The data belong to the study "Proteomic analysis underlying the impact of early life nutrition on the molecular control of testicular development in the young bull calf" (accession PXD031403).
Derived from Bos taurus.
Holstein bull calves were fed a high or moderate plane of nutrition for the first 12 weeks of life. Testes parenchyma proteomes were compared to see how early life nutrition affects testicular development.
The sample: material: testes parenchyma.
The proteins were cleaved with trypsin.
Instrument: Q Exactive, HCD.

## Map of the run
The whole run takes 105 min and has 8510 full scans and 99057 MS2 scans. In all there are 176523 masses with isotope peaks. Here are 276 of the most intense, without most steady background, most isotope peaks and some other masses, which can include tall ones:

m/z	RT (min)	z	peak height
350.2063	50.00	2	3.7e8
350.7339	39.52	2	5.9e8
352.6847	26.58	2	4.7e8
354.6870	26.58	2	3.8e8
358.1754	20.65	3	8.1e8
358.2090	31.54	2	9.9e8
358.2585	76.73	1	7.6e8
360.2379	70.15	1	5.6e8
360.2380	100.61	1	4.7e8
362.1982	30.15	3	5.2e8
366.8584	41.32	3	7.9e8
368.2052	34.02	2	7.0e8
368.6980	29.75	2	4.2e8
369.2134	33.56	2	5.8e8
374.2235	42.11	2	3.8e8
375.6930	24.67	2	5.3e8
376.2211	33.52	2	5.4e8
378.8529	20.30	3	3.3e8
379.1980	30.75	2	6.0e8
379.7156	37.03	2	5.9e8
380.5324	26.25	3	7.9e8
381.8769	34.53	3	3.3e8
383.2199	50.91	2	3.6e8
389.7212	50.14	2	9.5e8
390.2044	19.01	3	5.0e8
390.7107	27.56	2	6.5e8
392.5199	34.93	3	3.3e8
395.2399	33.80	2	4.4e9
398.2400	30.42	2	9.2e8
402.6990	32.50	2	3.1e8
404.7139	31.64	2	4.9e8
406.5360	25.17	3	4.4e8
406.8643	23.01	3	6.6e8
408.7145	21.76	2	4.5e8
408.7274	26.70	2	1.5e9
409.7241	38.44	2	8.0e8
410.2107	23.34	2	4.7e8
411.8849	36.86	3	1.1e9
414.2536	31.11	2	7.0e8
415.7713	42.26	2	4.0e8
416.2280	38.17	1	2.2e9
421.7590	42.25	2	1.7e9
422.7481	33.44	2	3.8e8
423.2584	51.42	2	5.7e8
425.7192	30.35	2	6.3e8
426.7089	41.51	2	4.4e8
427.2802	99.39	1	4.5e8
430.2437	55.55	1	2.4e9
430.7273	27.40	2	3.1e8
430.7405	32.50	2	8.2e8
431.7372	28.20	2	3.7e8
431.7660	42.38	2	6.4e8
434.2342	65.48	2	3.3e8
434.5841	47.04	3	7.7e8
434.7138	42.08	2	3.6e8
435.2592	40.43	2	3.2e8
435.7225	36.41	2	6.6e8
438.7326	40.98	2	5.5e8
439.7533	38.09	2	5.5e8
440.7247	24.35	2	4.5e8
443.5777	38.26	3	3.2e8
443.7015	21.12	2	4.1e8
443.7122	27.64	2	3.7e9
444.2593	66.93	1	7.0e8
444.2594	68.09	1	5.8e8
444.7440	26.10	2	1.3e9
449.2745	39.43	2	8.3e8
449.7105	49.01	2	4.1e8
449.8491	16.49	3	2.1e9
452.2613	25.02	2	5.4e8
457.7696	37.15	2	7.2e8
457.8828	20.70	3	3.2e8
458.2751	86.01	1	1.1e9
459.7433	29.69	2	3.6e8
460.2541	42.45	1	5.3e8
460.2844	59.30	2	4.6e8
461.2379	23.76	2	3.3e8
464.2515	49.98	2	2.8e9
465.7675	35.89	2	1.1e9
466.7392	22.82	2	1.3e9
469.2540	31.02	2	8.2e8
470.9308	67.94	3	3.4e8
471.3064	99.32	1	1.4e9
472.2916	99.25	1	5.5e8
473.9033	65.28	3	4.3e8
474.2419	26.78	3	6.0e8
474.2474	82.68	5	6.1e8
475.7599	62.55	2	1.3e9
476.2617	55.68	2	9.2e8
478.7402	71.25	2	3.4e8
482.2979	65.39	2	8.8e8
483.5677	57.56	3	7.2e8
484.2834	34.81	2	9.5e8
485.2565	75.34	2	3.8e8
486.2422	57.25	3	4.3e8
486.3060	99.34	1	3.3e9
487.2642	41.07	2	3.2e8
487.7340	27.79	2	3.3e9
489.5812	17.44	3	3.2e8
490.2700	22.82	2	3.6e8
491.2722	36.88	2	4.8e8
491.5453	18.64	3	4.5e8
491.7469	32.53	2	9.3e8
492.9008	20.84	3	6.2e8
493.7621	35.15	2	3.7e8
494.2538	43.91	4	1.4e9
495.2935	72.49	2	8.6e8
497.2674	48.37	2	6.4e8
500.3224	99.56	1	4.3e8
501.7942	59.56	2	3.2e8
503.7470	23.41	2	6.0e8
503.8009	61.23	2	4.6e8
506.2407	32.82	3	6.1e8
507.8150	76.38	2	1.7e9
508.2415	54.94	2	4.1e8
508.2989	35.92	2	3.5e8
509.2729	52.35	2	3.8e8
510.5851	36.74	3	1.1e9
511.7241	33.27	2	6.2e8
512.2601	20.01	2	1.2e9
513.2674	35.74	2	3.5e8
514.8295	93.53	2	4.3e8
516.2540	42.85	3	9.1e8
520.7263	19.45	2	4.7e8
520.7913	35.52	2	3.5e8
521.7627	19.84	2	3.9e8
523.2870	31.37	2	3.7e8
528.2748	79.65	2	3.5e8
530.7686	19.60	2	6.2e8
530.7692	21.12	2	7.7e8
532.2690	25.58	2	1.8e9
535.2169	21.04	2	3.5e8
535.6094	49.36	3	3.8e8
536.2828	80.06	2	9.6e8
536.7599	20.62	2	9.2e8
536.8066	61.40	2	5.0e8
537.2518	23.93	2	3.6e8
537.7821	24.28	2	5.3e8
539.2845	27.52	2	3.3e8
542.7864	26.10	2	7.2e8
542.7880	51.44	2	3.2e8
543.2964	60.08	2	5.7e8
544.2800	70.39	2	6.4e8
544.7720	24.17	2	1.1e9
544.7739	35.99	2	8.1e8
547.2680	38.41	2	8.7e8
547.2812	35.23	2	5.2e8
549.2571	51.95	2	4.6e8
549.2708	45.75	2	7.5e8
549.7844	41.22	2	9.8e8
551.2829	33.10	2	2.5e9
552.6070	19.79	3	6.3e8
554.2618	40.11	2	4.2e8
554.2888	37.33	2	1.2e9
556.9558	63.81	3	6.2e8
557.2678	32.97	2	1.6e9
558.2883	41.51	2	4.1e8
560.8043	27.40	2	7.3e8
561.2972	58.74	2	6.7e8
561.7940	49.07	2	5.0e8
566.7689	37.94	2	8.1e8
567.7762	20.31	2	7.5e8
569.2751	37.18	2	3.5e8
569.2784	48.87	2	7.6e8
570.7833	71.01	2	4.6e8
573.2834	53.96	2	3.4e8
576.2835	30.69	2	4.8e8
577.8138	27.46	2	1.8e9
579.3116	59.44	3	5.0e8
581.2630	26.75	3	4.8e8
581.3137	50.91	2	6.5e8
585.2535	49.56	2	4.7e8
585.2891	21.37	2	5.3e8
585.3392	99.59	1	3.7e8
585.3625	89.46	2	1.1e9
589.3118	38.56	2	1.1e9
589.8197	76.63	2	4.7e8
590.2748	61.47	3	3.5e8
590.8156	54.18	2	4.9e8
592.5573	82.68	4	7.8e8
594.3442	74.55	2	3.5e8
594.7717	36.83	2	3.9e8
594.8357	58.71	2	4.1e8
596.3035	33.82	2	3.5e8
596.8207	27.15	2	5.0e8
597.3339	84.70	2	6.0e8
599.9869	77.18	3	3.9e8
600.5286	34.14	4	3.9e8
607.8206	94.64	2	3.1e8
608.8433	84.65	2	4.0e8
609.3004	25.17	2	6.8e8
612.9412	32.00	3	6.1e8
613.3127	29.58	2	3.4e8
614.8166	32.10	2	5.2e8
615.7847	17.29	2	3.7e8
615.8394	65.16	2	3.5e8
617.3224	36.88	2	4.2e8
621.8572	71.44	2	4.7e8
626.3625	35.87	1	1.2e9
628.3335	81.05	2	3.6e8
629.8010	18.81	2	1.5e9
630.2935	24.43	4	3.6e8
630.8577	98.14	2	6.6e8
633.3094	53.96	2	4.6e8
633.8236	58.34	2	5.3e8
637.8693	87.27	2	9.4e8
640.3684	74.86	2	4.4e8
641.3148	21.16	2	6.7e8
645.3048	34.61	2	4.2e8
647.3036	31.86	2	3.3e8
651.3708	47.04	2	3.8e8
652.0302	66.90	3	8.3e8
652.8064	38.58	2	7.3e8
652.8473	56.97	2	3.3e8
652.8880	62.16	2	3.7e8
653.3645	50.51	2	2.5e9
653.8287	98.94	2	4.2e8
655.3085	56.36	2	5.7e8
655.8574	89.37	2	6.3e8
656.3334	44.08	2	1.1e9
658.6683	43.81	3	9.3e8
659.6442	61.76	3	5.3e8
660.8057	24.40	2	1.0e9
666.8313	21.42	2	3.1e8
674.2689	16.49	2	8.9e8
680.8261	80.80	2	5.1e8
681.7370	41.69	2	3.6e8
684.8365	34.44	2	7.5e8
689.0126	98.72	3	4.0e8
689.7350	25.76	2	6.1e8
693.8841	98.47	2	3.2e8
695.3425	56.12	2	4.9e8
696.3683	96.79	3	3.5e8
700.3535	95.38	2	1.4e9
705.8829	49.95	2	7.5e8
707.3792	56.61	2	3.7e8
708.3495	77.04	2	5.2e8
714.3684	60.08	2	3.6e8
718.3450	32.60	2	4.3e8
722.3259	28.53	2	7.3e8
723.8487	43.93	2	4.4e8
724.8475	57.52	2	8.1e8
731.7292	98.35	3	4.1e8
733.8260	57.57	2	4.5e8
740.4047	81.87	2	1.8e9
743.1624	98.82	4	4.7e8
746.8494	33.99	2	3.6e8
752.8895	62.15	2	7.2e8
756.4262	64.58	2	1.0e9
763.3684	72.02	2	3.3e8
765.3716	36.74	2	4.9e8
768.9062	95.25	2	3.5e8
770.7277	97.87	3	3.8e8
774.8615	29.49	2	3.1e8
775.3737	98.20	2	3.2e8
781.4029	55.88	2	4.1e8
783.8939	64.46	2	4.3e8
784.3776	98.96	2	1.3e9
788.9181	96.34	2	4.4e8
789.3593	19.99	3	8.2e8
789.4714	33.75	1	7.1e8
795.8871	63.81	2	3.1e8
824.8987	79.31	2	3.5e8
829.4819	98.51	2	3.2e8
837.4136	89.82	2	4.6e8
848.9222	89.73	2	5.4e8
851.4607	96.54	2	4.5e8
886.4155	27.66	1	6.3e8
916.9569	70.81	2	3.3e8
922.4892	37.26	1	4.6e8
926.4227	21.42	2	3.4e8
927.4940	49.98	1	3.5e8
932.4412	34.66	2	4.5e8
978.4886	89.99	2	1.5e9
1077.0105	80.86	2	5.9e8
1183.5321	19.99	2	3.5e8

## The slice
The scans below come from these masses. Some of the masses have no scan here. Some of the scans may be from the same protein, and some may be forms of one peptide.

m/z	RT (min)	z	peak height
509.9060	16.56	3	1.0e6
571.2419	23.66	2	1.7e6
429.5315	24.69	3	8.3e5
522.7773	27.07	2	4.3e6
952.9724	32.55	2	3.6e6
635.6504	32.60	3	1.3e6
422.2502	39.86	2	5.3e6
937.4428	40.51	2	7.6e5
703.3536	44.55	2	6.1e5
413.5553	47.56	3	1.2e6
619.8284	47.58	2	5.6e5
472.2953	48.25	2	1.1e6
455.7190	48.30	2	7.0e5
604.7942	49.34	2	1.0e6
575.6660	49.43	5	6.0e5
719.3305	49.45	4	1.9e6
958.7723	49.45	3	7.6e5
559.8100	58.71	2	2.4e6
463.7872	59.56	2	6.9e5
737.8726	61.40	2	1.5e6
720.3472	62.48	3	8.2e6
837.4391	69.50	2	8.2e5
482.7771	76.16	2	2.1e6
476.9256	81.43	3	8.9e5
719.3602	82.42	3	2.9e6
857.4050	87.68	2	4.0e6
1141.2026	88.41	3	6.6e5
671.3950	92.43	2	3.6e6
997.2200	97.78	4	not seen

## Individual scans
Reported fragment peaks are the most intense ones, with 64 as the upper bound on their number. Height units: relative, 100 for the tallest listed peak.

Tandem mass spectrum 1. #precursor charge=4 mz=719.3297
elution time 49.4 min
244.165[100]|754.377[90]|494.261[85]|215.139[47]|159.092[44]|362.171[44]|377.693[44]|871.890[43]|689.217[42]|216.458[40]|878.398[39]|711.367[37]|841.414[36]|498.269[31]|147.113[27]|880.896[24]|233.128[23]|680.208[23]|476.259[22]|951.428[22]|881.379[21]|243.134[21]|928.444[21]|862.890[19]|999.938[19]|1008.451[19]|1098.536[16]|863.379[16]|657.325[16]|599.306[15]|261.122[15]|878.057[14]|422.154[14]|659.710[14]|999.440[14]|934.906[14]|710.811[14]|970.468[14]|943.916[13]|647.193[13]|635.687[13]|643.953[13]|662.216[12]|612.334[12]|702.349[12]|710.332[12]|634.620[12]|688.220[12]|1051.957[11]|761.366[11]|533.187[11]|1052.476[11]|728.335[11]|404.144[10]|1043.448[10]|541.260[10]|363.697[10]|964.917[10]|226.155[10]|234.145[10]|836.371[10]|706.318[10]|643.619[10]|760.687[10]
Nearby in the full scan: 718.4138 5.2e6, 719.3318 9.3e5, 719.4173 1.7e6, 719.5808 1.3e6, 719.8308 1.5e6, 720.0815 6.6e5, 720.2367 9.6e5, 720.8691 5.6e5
Identified fragments: y6 (754.377) | y4 (494.261) | a2 (215.139) | imm. W (159.092) | y6^2+ (377.693) | b15-18^2+ (871.890) | y22^3+ iso1 (878.398) | y7 (841.414) | y1 (147.113) | b15^2+ (880.896) | int PY-28 (233.128) | b2 (243.134) | y8 (928.444) | b17-18^2+ (1008.451) | y5 (657.325) | b5 (599.306) | int PY (261.122) | y22^3+ (878.057) | b18-18^2+ (1051.957) | b12-18^2+ (728.335) | y2 (234.145) | b14-18^2+ (836.371)
Possible identities:
1) EIIQDGREEEHHESAWSSPYPYSK (probable, 90%)
From: 3 beta-hydroxysteroid dehydrogenase/Delta 5-->4-isomerase (HSD3B, P14893)

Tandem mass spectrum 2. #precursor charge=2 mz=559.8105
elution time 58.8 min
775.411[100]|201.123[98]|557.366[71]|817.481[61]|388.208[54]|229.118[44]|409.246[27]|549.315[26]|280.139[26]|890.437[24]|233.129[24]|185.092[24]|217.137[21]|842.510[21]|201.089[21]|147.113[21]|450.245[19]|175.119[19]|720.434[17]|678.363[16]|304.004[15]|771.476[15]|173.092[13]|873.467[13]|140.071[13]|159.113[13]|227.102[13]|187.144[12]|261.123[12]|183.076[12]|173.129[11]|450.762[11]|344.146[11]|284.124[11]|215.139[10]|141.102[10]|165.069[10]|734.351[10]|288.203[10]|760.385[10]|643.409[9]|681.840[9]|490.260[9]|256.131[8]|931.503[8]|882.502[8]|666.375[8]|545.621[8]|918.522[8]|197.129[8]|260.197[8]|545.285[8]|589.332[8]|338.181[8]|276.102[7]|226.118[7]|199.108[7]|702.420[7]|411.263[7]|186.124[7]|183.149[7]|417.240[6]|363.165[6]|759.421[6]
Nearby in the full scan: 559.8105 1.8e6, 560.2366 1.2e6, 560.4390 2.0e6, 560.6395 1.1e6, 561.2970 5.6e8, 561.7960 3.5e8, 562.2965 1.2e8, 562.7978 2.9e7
Identified fragments: y5 (557.366) | y7 (817.481) | y7^2+ (409.246) | b2 (201.089) | y1 (147.113) | y6 (720.434) | a2 (173.092) | b2-18 (183.076) | y8-18^2+ (450.762) | b3-18 (284.124) | y8 (918.522) | y2 (260.197) | y6-18 (702.420) | int PSLI (411.263)
Possible identities:
1) EATPYPSLIK (secure, 99%)
From: Insulin-degrading enzyme (IDE, Q24K02)
Looks chimeric with: DLDPEVFQR, charge 2, m/z 559.78; its peaks: y1 (175.119) | b2 (229.118) | b3 (344.146) | y3 (450.245) | y4 (549.315) | y6 (775.411) | y7 (890.437)

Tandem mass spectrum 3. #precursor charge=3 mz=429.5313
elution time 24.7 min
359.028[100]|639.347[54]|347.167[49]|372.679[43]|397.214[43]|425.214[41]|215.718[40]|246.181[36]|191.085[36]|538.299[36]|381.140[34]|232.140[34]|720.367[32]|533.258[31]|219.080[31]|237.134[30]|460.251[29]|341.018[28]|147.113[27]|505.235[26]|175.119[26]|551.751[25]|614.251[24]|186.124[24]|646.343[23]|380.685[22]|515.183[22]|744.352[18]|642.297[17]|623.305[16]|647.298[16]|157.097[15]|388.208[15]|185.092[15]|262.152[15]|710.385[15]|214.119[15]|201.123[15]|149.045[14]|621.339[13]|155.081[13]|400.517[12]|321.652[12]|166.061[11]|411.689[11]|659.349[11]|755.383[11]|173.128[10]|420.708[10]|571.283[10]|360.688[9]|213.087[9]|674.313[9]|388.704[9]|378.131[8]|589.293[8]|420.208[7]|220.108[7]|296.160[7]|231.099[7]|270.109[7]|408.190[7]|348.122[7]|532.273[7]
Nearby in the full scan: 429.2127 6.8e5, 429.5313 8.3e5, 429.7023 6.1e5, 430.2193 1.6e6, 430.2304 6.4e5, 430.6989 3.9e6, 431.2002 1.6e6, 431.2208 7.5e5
Identified fragments: y5 (505.235) | y1 (175.119) | y10^2+ (551.751) | y6 (642.297) | a2 (157.097) | b2 (185.092) | y2 (262.152) | y6^2+ (321.652) | y7 (755.383)
Possible identities:
1) SPSMELHGEGSR (probable, 90%)
From: DENN domain containing 4C (DENND4C, F1N032)

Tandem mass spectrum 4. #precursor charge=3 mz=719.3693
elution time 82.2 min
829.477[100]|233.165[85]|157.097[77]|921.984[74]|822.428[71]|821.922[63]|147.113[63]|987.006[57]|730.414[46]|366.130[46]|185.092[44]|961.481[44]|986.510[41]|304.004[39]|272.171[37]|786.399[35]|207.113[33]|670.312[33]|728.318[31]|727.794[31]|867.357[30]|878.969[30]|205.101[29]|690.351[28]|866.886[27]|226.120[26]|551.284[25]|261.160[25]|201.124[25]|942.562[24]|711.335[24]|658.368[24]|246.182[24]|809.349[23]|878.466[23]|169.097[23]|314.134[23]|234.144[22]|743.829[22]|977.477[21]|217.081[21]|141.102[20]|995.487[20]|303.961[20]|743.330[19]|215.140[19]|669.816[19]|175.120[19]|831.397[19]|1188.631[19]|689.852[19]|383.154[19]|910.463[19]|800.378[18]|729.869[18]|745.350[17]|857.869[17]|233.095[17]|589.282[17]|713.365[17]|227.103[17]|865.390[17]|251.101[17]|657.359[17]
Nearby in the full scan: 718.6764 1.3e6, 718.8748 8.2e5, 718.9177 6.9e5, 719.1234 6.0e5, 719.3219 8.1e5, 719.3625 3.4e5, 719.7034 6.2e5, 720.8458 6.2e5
Identified fragments: a2 (157.097) | y16^2+ (921.984) | y14^2+ iso1 (822.428) | y14^2+ (821.922) | y1 (147.113) | y17^2+ iso1 (987.006) | b2 (185.092) | y17^2+ (986.510) | y13^2+ (786.399) | y15^2+ iso1 (878.969) | b12-18^2+ (690.351) | y2 (246.182) | y15^2+ (878.466) | b3 (314.134) | b4-18 (383.154) | y12^2+ (729.869) | precursor-18^3+ (713.365)
Possible identities:
1) SPESIALIWERDEPGTEVK (probable, 90%)
From: Acetyl-coenzyme A synthetase (ACSS1, A4FUC5)

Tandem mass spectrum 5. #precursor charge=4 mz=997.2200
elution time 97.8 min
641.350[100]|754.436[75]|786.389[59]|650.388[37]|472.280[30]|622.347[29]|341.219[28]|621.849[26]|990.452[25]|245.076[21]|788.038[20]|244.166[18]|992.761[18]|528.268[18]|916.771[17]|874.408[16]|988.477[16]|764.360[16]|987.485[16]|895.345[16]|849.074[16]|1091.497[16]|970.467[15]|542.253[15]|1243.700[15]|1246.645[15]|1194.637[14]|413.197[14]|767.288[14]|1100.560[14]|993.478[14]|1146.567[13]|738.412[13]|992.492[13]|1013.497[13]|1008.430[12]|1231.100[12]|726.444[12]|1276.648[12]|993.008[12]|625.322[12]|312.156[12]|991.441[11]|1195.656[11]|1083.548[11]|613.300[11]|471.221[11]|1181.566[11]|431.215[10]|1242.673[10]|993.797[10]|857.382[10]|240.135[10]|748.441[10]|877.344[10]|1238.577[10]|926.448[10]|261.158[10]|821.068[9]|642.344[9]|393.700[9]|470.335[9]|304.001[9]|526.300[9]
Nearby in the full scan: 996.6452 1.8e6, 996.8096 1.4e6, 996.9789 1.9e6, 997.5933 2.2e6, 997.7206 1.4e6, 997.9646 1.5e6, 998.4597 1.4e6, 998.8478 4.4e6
Identified fragments: y6 (786.389) | y8 (990.452) | b21^3+ (788.038) | b25^3+ (916.771) | b20^3+ (764.360) | y9 (1091.497) | b22^2+ (1231.100) | b21^2+ (1181.566) | y10 (1238.577) | y8-64 (926.448) | b22^3+ (821.068) | y6^2+ (393.700)
Possible identities:
1) ERPEISPPSDFEHTIHVGFDAVTGEFTGM[Oxidation]PEQWAR (uncertain, 60%)
From: non-specific serine/threonine protein kinase (PAK2, A0A3Q1M0G8), if the peptide is right

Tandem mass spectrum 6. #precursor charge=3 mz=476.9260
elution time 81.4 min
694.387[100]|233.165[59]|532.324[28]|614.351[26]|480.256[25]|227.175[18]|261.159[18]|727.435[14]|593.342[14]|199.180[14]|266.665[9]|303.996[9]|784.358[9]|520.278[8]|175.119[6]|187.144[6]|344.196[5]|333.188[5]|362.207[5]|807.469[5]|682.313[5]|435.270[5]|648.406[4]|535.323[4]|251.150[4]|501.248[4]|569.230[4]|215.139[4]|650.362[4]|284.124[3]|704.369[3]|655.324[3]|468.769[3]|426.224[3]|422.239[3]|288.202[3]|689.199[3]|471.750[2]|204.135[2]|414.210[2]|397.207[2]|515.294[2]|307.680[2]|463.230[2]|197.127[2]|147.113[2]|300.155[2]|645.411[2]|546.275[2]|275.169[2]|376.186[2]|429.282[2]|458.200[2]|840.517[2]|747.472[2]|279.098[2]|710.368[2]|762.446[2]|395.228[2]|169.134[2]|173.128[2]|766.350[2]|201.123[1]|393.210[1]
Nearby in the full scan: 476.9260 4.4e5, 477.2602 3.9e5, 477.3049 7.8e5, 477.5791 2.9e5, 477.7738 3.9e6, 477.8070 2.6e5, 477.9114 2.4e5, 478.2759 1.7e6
Identified fragments: y4 (532.324) | y4^2+ (266.665) | b7 (784.358) | y1 (175.119) | y3 (435.270) | b2 (251.150) | b4 (501.248) | b6 (655.324) | y2 (288.202) | b3 (414.210) | y4-17 (515.294) | y5 (645.411) | b7-18 (766.350)
Possible identities:
1) LHYSPGELPFLR (secure, 99%)
From: DENN domain containing 4C (DENND4C, F1N032)
Looks chimeric with: SHTDQLVLIFAGK, charge 3, m/z 476.93; its peaks: y1 (147.113) | y2 (204.135) | y3 (275.169) | y4 (422.239) | y5 (535.323) | b5 (569.230) | y6 (648.406) | b6 (682.313) | y7 (747.472)

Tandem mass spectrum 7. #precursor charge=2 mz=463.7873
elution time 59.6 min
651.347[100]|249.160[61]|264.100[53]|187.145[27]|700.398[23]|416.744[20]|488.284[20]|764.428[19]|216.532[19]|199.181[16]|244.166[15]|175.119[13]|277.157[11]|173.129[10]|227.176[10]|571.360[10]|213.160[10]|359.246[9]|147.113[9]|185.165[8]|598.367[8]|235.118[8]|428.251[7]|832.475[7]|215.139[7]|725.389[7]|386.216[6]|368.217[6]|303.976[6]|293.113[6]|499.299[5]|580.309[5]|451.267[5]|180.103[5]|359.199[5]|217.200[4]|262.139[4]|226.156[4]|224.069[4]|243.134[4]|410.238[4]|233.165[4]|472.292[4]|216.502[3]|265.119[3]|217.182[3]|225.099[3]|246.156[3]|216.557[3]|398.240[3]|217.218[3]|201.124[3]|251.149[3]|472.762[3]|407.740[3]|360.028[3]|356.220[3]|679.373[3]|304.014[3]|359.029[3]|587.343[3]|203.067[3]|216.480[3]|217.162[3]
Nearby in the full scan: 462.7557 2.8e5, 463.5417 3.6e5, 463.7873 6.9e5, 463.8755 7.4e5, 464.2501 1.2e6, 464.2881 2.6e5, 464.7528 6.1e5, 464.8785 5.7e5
Identified fragments: y6 (700.398) | a2 (199.181) | y1 (175.119) | b2 (227.176) | y5 (571.360) | y3 (359.199) | y4 (472.292) | y7-18^2+ (398.240) | b3 (356.220)
Possible identities:
1) LLEVIPSR (probable, 90%)
From: Peroxisomal bifunctional enzyme (EHHADH, A0AAA9SND8)

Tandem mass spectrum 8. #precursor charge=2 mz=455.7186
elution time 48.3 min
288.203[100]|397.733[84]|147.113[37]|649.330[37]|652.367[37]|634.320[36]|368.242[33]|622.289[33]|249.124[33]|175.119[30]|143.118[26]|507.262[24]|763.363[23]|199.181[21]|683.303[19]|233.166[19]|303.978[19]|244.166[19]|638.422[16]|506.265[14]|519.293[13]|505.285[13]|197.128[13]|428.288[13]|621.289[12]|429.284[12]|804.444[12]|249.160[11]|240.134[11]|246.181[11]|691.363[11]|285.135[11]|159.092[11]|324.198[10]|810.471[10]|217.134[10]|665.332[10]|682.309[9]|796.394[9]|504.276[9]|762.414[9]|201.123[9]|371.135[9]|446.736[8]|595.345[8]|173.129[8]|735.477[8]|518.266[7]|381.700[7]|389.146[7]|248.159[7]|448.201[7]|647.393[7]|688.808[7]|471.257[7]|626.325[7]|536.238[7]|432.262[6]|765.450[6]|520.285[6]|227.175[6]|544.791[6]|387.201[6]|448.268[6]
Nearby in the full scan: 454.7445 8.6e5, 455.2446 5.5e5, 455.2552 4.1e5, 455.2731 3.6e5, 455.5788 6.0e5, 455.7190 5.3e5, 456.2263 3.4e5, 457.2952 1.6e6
Identified fragments: y1 (147.113) | y5 (634.320) | a2 (249.124) | y6 (763.363) | y4 (519.293) | y2 (246.181) | imm. W (159.092) | y3 (432.262)
Possible identities:
1) FEDSWVK (secure, 99%)
From: Acetyl-coenzyme A synthetase (ACSS1, A4FUC5)

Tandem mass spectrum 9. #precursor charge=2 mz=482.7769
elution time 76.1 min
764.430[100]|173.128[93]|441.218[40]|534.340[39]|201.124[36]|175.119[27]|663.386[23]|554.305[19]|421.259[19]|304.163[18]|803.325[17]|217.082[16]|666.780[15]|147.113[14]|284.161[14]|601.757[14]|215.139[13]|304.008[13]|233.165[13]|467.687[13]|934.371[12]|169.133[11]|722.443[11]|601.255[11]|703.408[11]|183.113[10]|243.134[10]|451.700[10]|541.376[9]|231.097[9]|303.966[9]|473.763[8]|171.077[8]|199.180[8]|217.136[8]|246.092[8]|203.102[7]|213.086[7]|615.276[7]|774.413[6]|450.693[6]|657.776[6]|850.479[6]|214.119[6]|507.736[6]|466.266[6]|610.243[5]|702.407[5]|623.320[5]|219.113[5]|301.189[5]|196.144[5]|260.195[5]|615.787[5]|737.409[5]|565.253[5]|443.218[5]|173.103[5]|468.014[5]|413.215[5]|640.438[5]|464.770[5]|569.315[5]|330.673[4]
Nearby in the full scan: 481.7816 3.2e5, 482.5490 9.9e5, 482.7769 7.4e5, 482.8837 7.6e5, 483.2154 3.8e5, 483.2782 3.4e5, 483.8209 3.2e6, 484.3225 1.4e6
Identified fragments: y6 (764.430) | a2 (173.128) | y4 (534.340) | b2 (201.124) | y1 (175.119) | y5 (663.386) | y3 (421.259) | b3-18 (284.161) | int LT (215.139) | b2-18 (183.113) | int EL (243.134) | int TE (231.097) | int TE-28 (203.102) | int TE-18 (213.086)
Possible identities:
1) SLTELFVR (secure, 98%)
From: CCA tRNA nucleotidyltransferase 1, mitochondrial (TRNT1, A0A3Q1MPE4)

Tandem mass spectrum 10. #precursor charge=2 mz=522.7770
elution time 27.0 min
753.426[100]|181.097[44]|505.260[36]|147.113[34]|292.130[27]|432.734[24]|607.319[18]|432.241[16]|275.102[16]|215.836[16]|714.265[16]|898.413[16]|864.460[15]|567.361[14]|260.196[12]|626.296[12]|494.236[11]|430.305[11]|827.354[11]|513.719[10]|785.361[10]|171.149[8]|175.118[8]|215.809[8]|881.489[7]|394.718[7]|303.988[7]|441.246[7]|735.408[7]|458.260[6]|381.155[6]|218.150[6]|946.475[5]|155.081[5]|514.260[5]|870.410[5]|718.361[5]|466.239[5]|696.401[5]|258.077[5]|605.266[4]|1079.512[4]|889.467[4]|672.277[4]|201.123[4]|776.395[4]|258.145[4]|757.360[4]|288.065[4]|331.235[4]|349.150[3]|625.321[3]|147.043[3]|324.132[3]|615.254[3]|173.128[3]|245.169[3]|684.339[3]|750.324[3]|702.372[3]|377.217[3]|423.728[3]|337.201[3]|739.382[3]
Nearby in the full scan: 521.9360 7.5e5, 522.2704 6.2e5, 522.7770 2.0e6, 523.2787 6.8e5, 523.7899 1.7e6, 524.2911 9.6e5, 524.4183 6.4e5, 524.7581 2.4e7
Identified fragments: y7 (753.426) | y1 (147.113) | b2 (292.130) | y8-17^2+ (432.734) | y8-18^2+ (432.241) | b2-17 (275.102) | y8-17 (864.460) | y5 (567.361) | y2 (260.196) | y4 (430.305) | b7 (785.361) | y8 (881.489) | y8^2+ (441.246) | y7-18 (735.408) | int GEHG (381.155) | precursor-17^2+ (514.260) | y6 (696.401) | b6 (672.277) | a7 (757.360) | b3 (349.150) | int GEH (324.132) | b5 (615.254) | y7^2+ (377.217)
Possible identities:
1) YQGEHGLLK (secure, 99%)
From: CCA tRNA nucleotidyltransferase 1, mitochondrial (TRNT1, A0A3Q1MPE4)

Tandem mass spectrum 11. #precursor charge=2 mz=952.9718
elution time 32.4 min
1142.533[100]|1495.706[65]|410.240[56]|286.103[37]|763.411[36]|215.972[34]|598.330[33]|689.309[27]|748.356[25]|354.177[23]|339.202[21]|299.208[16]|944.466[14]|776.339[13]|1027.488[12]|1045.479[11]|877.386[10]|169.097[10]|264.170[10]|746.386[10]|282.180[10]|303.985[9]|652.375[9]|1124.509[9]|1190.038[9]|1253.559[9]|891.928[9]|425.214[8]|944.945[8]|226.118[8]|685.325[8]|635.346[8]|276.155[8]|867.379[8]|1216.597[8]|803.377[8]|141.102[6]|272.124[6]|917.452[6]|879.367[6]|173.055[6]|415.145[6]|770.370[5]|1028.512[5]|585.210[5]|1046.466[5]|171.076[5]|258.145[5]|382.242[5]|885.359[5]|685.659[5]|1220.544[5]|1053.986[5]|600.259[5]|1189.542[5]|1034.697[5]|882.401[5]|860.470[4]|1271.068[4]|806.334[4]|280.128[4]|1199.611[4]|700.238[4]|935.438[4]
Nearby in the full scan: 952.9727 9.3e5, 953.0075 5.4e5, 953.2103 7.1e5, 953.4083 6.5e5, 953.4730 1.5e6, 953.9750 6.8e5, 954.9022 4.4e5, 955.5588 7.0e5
Identified fragments: y12 (1142.533) | y15 (1495.706) | b4 (410.240) | b7 (763.411) | y7 (689.309) | y15^2+ (748.356) | int QPQ (354.177) | int PLQ (339.202) | precursor-17^2+ (944.466) | y8 (776.339) | y11 (1045.479) | y9 (877.386) | b2 (169.097) | b3-18 (264.170) | b7-17 (746.386) | b3 (282.180) | y12-18 (1124.509) | y13-17 (1253.559) | int QP (226.118) | b6 (635.346) | y2 (276.155) | y16-18^2+ (803.377) | a2 (141.102) | y18^2+ (917.452) | int GD (173.055) | y2-18 (258.145) | a4 (382.242) | b8 (860.470) | b12-17 (1199.611)
Possible identities:
1) APLQPQQPPATSPGSGDEK (secure, 99%)
From: 26S proteasome non-ATPase regulatory subunit 2 (PSMD2, P56701)

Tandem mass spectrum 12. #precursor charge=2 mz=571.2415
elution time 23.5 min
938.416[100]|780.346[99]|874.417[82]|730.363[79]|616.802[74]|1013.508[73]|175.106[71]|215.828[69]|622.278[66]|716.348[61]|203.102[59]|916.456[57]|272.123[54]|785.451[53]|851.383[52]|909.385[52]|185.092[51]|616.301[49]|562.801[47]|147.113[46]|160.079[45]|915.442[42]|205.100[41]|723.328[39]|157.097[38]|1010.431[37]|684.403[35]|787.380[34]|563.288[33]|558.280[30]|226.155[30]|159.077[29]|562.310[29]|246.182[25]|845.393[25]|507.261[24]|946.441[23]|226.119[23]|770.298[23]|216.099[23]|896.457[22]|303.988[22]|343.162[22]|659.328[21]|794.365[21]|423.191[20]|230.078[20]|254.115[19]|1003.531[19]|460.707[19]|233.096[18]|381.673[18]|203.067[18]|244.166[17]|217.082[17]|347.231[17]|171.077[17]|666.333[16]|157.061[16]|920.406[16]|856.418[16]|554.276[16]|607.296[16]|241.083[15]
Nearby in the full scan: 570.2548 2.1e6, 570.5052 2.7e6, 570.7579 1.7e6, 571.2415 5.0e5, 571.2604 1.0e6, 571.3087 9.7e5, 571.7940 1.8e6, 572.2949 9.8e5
Identified fragments: y6-64 (730.363) | y7 (909.385) | y1 (147.113) | a2 (205.100) | y8 (1010.431) | y7-64 (845.393) | y8-64 (946.441) | y6 (794.365) | y3 (423.191) | b2 (233.096)
Possible identities:
1) MTDEEIM[Oxidation]EK (probable, 90%)
From: non-specific serine/threonine protein kinase (PAK2, A0A3Q1M0G8)
Looks chimeric with: TTSAGTGGM[Oxidation]WR, charge 2, m/z 570.76; its peaks: b2 (203.102) | y5 (622.278) | y6 (723.328) | y7 (780.346) | y8 (851.383) | y9 (938.416)

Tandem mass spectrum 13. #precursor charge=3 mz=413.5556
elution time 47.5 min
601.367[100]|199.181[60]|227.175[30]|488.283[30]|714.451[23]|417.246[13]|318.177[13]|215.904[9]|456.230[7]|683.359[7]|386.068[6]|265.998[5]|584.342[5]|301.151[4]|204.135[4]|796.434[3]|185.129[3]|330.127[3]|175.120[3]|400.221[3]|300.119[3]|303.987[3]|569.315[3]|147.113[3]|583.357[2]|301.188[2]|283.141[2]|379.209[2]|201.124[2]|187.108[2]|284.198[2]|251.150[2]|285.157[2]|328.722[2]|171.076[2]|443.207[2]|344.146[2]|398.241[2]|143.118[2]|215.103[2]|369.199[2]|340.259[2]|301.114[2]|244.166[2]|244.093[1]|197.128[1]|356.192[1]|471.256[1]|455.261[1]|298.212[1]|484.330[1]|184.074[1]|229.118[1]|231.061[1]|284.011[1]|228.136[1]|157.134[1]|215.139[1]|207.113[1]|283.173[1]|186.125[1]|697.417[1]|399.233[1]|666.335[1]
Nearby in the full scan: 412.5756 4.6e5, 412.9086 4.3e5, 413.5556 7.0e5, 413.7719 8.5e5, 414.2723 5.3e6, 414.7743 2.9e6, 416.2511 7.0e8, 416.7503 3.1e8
Identified fragments: y4 (456.230) | y6 (683.359) | y7 (796.434) | y1 (175.120) | y5 (569.315) | a2 (201.124) | y5^2+ (285.157) | b4 (443.207) | b3 (344.146) | y3 (369.199) | b2 (229.118) | y6-17 (666.335)
Possible identities:
1) IDDVINISGHR (probable, 90%)
From: a variant or close relative of Acetyl-coenzyme A synthetase (ACSS1, A4FUC5)

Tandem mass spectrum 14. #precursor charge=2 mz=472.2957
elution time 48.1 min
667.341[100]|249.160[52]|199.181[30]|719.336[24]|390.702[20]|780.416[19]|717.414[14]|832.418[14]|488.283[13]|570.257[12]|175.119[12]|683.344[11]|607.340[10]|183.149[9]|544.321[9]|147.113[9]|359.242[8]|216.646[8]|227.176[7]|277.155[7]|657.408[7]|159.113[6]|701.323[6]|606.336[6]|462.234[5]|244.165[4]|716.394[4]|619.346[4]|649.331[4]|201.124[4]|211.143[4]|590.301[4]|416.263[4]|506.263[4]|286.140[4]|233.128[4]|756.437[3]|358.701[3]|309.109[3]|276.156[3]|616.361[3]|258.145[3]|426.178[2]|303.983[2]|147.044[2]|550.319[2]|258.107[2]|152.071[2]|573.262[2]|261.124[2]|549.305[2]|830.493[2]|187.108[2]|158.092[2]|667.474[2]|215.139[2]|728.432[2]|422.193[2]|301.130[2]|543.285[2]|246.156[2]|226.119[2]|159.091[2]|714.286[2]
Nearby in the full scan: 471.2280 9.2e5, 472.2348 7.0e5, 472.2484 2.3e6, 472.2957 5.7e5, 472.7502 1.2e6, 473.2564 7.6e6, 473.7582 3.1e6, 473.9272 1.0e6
Identified fragments: a2 (199.181) | y7 (717.414) | y1 (147.113) | b2 (227.176) | y2 (244.165) | y6 (616.361) | y8 (830.493)
Possible identities:
1) ILTALTSPK (probable, 90%)
From: DENN domain containing 4C (DENND4C, F1N032)
Looks chimeric with: GDIIQLQR, charge 2, m/z 471.77; its peaks: y1 (175.119) | b3 (286.140) | y3 (416.263) | y4 (544.321) | y5 (657.408)

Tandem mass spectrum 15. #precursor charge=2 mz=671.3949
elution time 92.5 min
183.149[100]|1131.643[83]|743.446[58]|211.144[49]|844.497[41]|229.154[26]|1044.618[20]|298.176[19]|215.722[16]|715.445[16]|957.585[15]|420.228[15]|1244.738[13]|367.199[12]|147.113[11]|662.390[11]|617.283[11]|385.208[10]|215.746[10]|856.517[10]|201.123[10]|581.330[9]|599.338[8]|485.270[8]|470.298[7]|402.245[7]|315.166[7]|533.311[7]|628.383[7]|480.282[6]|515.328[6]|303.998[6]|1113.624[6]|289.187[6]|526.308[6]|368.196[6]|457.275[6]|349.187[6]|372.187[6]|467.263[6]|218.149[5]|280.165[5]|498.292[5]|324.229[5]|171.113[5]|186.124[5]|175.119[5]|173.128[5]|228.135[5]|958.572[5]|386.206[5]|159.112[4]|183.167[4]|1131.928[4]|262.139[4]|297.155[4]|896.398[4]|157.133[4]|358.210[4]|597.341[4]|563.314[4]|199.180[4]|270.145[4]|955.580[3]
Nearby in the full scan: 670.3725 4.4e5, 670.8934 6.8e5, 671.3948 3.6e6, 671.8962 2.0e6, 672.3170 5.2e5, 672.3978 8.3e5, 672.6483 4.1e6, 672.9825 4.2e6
Identified fragments: a2 (183.149) | y11 (1131.643) | y7 (743.446) | b2 (211.144) | y8 (844.497) | y10 (1044.618) | b3 (298.176) | y9 (957.585) | y4 (420.228) | y12 (1244.738) | b4-18 (367.199) | y1 (147.113) | precursor-18^2+ (662.390) | b4 (385.208) | y2-17 (201.123) | b6-18 (581.330) | b6 (599.338) | a5 (470.298) | y5 (533.311) | b5-18 (480.282) | y11-18 (1113.624) | y3 (289.187) | int PLIMA (526.308) | y2 (218.149) | b3-18 (280.165) | b5 (498.292) | int PLI (324.229) | int PLIMAA (597.341)
Possible identities:
1) PLSSLTPLIMAAK (secure, 99%)
From: non-specific serine/threonine protein kinase (PAK2, A0A3Q1M0G8)

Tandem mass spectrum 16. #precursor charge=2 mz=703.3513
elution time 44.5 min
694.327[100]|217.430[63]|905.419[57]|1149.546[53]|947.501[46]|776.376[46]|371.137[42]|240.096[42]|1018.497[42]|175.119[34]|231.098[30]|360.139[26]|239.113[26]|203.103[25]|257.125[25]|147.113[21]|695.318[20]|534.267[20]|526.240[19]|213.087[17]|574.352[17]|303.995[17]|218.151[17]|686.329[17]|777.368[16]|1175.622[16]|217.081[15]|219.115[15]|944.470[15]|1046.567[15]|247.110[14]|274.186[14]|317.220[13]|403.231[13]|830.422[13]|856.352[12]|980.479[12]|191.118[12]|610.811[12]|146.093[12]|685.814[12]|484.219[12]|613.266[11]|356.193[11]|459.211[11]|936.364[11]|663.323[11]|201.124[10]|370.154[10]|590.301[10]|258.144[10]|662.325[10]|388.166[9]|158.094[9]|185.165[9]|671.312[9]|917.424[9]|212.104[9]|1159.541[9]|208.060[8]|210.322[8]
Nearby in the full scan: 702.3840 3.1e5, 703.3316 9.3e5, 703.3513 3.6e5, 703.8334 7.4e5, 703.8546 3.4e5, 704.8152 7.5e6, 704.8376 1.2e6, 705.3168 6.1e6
Identified fragments: y9 (947.501) | b2 (231.098) | b3 (360.139) | a2 (203.103) | y1 (147.113) | b2-18 (213.087) | y6 (574.352) | y2 (218.151) | y11 (1175.622) | y10 (1046.567) | y3 (317.220) | b4 (459.211) | y2-17 (201.124) | int VSA (258.144)
Possible identities:
1) TEEVC[Carbamidomethyl]NVSAVVAK (secure, 99%)
From: DENN domain containing 4C (DENND4C, F1N032)
Looks chimeric with: QQMLENQMEVR, charge 2, m/z 703.33; its peaks: y1 (175.119) | b2 (257.125) | y2 (274.186) | b3 (388.166) | y3 (403.231) | y6 (776.376) | y7 (905.419) | y8 (1018.497) | y9 (1149.546)

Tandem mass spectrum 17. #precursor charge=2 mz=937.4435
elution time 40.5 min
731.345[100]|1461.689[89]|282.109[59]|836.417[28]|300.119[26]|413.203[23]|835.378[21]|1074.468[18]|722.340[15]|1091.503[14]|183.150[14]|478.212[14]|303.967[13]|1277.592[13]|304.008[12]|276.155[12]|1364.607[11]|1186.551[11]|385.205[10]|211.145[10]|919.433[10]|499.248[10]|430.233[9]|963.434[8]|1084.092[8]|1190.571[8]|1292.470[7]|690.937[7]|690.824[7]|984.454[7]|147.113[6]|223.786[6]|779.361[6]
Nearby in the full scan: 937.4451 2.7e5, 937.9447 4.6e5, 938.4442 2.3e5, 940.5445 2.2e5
Identified fragments: y14^2+ (731.345) | y14 (1461.689) | b3-18 (282.109) | y16^2+ (836.417) | b3 (300.119) | b4 (413.203) | y8 (835.378) | y10-17 (1074.468) | y14-18^2+ (722.340) | y10 (1091.503) | int PL-28 (183.150) | y4 (478.212) | y12 (1277.592) | y2 (276.155) | y13 (1364.607) | a4 (385.205) | int PL (211.145) | int PSSVQ (499.248) | y9 (963.434) | y11 (1190.571) | y1 (147.113) | y15-17^2+ (779.361)
Possible identities:
1) DSPLPSSVQQGSNVSDEK (secure, 99%)
From: TBC1 domain family member 8B (TBC1D8B, F1MSJ6)

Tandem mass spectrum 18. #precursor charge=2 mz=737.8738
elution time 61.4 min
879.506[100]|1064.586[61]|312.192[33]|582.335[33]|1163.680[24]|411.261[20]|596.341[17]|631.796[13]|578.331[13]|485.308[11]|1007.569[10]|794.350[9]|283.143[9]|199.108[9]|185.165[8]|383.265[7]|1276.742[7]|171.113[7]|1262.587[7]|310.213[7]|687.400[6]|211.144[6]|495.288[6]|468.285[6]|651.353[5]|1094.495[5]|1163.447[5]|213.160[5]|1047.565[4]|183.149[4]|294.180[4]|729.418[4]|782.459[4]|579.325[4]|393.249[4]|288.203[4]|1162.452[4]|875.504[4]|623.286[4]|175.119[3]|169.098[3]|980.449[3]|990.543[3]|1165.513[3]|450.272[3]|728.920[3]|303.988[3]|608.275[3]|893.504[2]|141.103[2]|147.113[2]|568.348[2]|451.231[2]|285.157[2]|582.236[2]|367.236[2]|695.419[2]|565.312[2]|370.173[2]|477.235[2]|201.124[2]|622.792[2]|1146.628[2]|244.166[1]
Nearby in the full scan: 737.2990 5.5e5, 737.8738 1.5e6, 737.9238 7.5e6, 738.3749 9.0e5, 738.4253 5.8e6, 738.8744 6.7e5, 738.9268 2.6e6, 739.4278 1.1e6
Identified fragments: b6 (582.335) | y11^2+ (631.796) | y6 (794.350) | a2 (185.165) | y11 (1262.587) | b3 (310.213) | b5 (495.288) | y9 (1094.495) | b2 (213.160) | y11-17^2+ (623.286) | y8 (980.449) | y10 (1165.513) | y5 (608.275) | y1 (147.113) | int PANS (370.173) | y4 (477.235) | y11-18^2+ (622.792)
Possible identities:
1) VLPANSVWMENSK (secure, 99%)
From: Acyl-coenzyme A thioesterase 9, mitochondrial (ACOT9, Q3SWX2)
Looks chimeric with: TPIVGQPSIPGGPVR, charge 2, m/z 737.92; its peaks: y1 (175.119) | b2 (199.108) | b3 (312.192) | b4 (411.261) | b5 (468.285) | b6 (596.341) | y7 (695.419) | y9 (879.506) | b9 (893.504) | y10 (1007.569) | y11 (1064.586) | y13 (1276.742)

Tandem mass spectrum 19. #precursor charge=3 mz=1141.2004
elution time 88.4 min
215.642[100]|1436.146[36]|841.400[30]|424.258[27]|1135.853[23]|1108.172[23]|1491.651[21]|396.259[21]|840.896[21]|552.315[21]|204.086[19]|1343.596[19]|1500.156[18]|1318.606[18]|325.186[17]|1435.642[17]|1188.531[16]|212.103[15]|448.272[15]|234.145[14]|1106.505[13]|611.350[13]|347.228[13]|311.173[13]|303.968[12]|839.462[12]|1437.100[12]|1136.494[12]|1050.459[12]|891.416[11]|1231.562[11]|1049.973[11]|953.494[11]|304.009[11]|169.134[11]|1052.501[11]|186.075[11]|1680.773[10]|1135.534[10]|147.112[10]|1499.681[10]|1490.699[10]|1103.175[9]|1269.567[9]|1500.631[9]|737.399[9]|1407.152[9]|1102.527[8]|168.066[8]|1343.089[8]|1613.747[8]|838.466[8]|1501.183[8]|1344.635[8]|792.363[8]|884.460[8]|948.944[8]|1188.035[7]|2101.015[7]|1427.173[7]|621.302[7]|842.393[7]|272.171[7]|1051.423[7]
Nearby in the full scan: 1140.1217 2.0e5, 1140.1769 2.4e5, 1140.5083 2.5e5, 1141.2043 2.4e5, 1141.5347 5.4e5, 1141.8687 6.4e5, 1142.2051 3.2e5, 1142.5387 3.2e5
Identified fragments: y24^2+ iso1 (1436.146) | y14^2+ iso1 (841.400) | b4 (424.258) | y28^3+ (1108.172) | a4 (396.259) | y14^2+ (840.896) | b5 (552.315) | y22^2+ iso1 (1343.596) | y11 (1318.606) | int PNI (325.186) | y24^2+ (1435.642) | y20^2+ iso1 (1188.531) | y4 (448.272) | y2 (234.145) | y19^2+ (1106.505) | y5 (611.350) | y3 (347.228) | b3 (311.173) | y15^2+ (891.416) | y10 (1231.562) | y18^2+ (1049.973) | y8 (953.494) | a2 (169.134) | b18^2+ (1052.501) | y14 (1680.773) | precursor-17^3+ (1135.534) | y1 (147.112) | y25^2+ (1499.681) | y21^2+ (1269.567) | b7 (737.399) | y23^2+ (1407.152) | y22^2+ (1343.089) | y7 (838.466) | y13^2+ (792.363) | b8 (884.460) | y16^2+ (948.944) | y20^2+ (1188.035)
Possible identities:
1) VPNIQGQFYYISDDTPHQSYDDLNYTLSK (secure, 99%)
From: 3 beta-hydroxysteroid dehydrogenase/Delta 5-->4-isomerase (HSD3B, P14893)

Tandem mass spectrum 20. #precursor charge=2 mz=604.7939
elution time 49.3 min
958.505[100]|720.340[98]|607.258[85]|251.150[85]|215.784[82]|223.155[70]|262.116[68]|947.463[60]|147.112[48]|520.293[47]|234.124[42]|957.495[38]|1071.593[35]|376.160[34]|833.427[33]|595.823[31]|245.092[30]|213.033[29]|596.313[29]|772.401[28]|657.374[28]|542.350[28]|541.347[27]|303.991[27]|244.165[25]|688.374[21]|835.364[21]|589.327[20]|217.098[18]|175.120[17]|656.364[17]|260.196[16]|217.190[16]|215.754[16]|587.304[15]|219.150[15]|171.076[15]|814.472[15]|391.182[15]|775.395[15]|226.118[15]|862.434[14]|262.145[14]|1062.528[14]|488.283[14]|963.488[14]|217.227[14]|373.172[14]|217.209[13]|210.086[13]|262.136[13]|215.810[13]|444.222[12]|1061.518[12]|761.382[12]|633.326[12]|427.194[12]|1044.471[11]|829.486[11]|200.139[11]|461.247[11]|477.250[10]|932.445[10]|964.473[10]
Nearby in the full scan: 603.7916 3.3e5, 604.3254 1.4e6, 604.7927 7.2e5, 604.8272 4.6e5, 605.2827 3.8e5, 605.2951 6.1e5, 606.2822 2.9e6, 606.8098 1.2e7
Identified fragments: y6 (720.340) | y5 (607.258) | b2 (262.116) | b8 (947.463) | y1 (147.112) | a2 (234.124) | b3 (376.160) | y7 (833.427) | b2-17 (245.092) | y3 (391.182) | y9 iso1 (1062.528) | y3-18 (373.172) | y2 (262.136) | y9 (1061.518) | b9-18 (1044.471)
Possible identities:
1) FNNLLSEEDK (secure, 99%)
From: Serine/threonine-protein kinase Chk2 (CHEK2, Q58DJ9)

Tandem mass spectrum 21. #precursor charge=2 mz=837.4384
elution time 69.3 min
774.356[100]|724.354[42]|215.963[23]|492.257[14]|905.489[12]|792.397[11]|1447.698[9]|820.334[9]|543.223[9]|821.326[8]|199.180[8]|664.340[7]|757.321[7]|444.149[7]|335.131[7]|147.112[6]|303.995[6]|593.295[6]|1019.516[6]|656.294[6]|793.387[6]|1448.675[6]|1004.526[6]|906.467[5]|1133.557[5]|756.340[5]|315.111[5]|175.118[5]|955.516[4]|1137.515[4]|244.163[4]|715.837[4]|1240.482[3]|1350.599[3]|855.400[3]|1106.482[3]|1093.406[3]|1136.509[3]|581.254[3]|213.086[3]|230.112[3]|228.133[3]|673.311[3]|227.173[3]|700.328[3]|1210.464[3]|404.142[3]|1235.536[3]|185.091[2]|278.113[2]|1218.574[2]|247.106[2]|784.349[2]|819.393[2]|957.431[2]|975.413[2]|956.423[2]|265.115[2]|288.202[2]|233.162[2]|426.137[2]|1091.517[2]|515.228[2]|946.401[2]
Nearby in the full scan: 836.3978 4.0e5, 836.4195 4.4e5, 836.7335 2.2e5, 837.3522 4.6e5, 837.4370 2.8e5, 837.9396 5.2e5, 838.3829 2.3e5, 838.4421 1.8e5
Identified fragments: y13^2+ (724.354) | y4 (492.257) | y8 (905.489) | y7 (792.397) | y13 (1447.698) | int PGC[Carbamidomethyl]EV (543.223) | a2 (199.180) | y6 (664.340) | y5 (593.295) | int PGC[Carbamidomethyl] (315.111) | y1 (175.118) | y13-17^2+ (715.837) | b2 (227.173)
Possible identities:
1) LIPGC[Carbamidomethyl]EVIQATPYGR (secure, 99%)
From: DENN domain containing 4C (DENND4C, F1N032)

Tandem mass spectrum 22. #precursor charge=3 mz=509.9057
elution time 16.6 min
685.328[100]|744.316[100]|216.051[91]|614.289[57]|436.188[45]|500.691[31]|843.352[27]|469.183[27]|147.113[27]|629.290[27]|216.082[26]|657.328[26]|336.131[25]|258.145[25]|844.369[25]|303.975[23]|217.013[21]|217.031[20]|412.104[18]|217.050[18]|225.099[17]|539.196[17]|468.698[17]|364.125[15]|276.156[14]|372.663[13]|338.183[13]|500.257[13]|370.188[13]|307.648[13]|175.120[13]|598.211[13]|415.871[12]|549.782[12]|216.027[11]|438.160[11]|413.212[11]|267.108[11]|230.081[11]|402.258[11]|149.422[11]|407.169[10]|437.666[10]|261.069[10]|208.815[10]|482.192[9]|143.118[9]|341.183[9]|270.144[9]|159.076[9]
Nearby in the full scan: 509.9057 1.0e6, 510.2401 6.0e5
Identified fragments: b6 (685.328) | y6 (744.316) | b5 (614.289) | y1 (147.113) | y5 (629.290) | a6 (657.328) | y2-18 (258.145) | y2 (276.156) | y6^2+ (372.663) | b5^2+ (307.648) | y3 (413.212)
Possible identities:
1) DREVNAVDSEHEK (secure, 99%)
From: Insulin-degrading enzyme (IDE, Q24K02)

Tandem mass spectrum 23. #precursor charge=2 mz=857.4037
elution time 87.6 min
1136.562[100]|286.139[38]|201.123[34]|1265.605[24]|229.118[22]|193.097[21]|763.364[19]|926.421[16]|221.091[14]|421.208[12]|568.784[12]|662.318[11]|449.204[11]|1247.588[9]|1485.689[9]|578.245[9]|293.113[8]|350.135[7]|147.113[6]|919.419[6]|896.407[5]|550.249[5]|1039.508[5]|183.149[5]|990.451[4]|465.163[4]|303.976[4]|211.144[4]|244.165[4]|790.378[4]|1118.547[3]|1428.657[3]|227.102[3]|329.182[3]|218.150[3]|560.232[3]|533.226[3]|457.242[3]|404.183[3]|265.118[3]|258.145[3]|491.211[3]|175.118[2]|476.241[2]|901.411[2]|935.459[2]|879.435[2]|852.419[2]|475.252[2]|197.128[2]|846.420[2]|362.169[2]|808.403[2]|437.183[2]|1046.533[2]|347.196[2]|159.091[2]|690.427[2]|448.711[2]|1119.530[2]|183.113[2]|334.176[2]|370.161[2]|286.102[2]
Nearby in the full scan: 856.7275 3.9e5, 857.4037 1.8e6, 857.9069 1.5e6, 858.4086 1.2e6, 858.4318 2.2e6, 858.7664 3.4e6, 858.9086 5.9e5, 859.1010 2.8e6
Identified fragments: y9 (1136.562) | b3 (286.139) | a2 (201.123) | y10 (1265.605) | b2 (229.118) | int GY-28 (193.097) | y6 (763.364) | y7 (926.421) | int GY (221.091) | a4 (421.208) | y9^2+ (568.784) | y5 (662.318) | b4 (449.204) | y10-18 (1247.588) | y12 (1485.689) | b5 (578.245) | int YE (293.113) | int GYE (350.135) | y1 (147.113) | a5 (550.249) | y8 (1039.508) | int PL-28 (183.149) | int PL (211.144) | int PLYTWE (790.378) | y9-18 (1118.547) | y11 (1428.657) | int EP (227.102) | y3-18 (329.182) | y2 (218.150) | b5-18 (560.232) | int YT (265.118) | a3 (258.145) | int PLYT (475.252) | y3 (347.196) | imm. W (159.091) | y9-17 (1119.530) | int LGY (334.176)
Possible identities:
1) DLGYEPLYTWEEAK (secure, 99%)
From: 3 beta-hydroxysteroid dehydrogenase/Delta 5-->4-isomerase (HSD3B, P14893)

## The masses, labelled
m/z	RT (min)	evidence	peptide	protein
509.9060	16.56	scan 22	DREVNAVDSEHEK	IDE
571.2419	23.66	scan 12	MTDEEIM[Oxidation]EK	PAK2
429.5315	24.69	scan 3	SPSMELHGEGSR	DENND4C
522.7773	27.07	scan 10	YQGEHGLLK	TRNT1
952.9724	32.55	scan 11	APLQPQQPPATSPGSGDEK	PSMD2
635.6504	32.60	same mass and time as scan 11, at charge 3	APLQPQQPPATSPGSGDEK	PSMD2
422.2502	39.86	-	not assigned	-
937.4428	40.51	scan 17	DSPLPSSVQQGSNVSDEK	TBC1D8B
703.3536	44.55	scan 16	TEEVC[Carbamidomethyl]NVSAVVAK	DENND4C
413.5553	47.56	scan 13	IDDVINISGHR	a variant or close relative of ACSS1
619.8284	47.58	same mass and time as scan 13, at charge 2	IDDVINISGHR	a variant or close relative of ACSS1
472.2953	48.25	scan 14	ILTALTSPK	DENND4C
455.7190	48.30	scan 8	FEDSWVK	ACSS1
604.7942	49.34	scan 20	FNNLLSEEDK	CHEK2
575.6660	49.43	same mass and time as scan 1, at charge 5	EIIQDGREEEHHESAWSSPYPYSK	HSD3B
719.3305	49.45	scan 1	EIIQDGREEEHHESAWSSPYPYSK	HSD3B
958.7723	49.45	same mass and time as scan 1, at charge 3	EIIQDGREEEHHESAWSSPYPYSK	HSD3B
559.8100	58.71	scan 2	EATPYPSLIK	IDE
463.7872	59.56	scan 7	LLEVIPSR	EHHADH
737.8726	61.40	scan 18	VLPANSVWMENSK	ACOT9
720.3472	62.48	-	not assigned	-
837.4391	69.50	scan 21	LIPGC[Carbamidomethyl]EVIQATPYGR	DENND4C
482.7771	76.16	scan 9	SLTELFVR	TRNT1
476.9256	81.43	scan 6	LHYSPGELPFLR	DENND4C
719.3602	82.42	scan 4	SPESIALIWERDEPGTEVK	ACSS1
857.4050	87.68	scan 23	DLGYEPLYTWEEAK	HSD3B
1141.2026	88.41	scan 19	VPNIQGQFYYISDDTPHQSYDDLNYTLSK	HSD3B
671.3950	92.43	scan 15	PLSSLTPLIMAAK	PAK2
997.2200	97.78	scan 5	ERPEISPPSDFEHTIHVGFDAVTGEFTGM[Oxidation]PEQWAR (uncertain)	PAK2, if the peptide is right

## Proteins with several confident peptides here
- Scans 1, 19 and 23: 3 peptides of 3 beta-hydroxysteroid dehydrogenase/Delta 5-->4-isomerase (HSD3B, P14893). These scans cover residues 136-159, 246-274 and 337-350 of its 373 residues.
- Scans 2 and 22: 2 peptides of Insulin-degrading enzyme (IDE, Q24K02). These scans cover residues 180-192 and 543-552 of its 1019 residues.
- Scans 3, 6, 14, 16 and 21: 5 peptides of DENN domain containing 4C (DENND4C, F1N032). These scans cover residues 111-125, 995-1007, 1123-1131, 1290-1301 and 1485-1496 of its 1949 residues.
- Scans 4, 8 and 13: 3 peptides of Acetyl-coenzyme A synthetase (ACSS1, A4FUC5) or of its close relatives.
- Scans 9 and 10: 2 peptides of CCA tRNA nucleotidyltransferase 1, mitochondrial (TRNT1, A0A3Q1MPE4). These scans cover residues 64-71 and 385-393 of its 451 residues.
- Scans 12 and 15: 2 peptides of non-specific serine/threonine protein kinase (PAK2, A0A3Q1M0G8). These scans cover residues 227-235 and 505-517 of its 524 residues. Scan 5 may belong here too.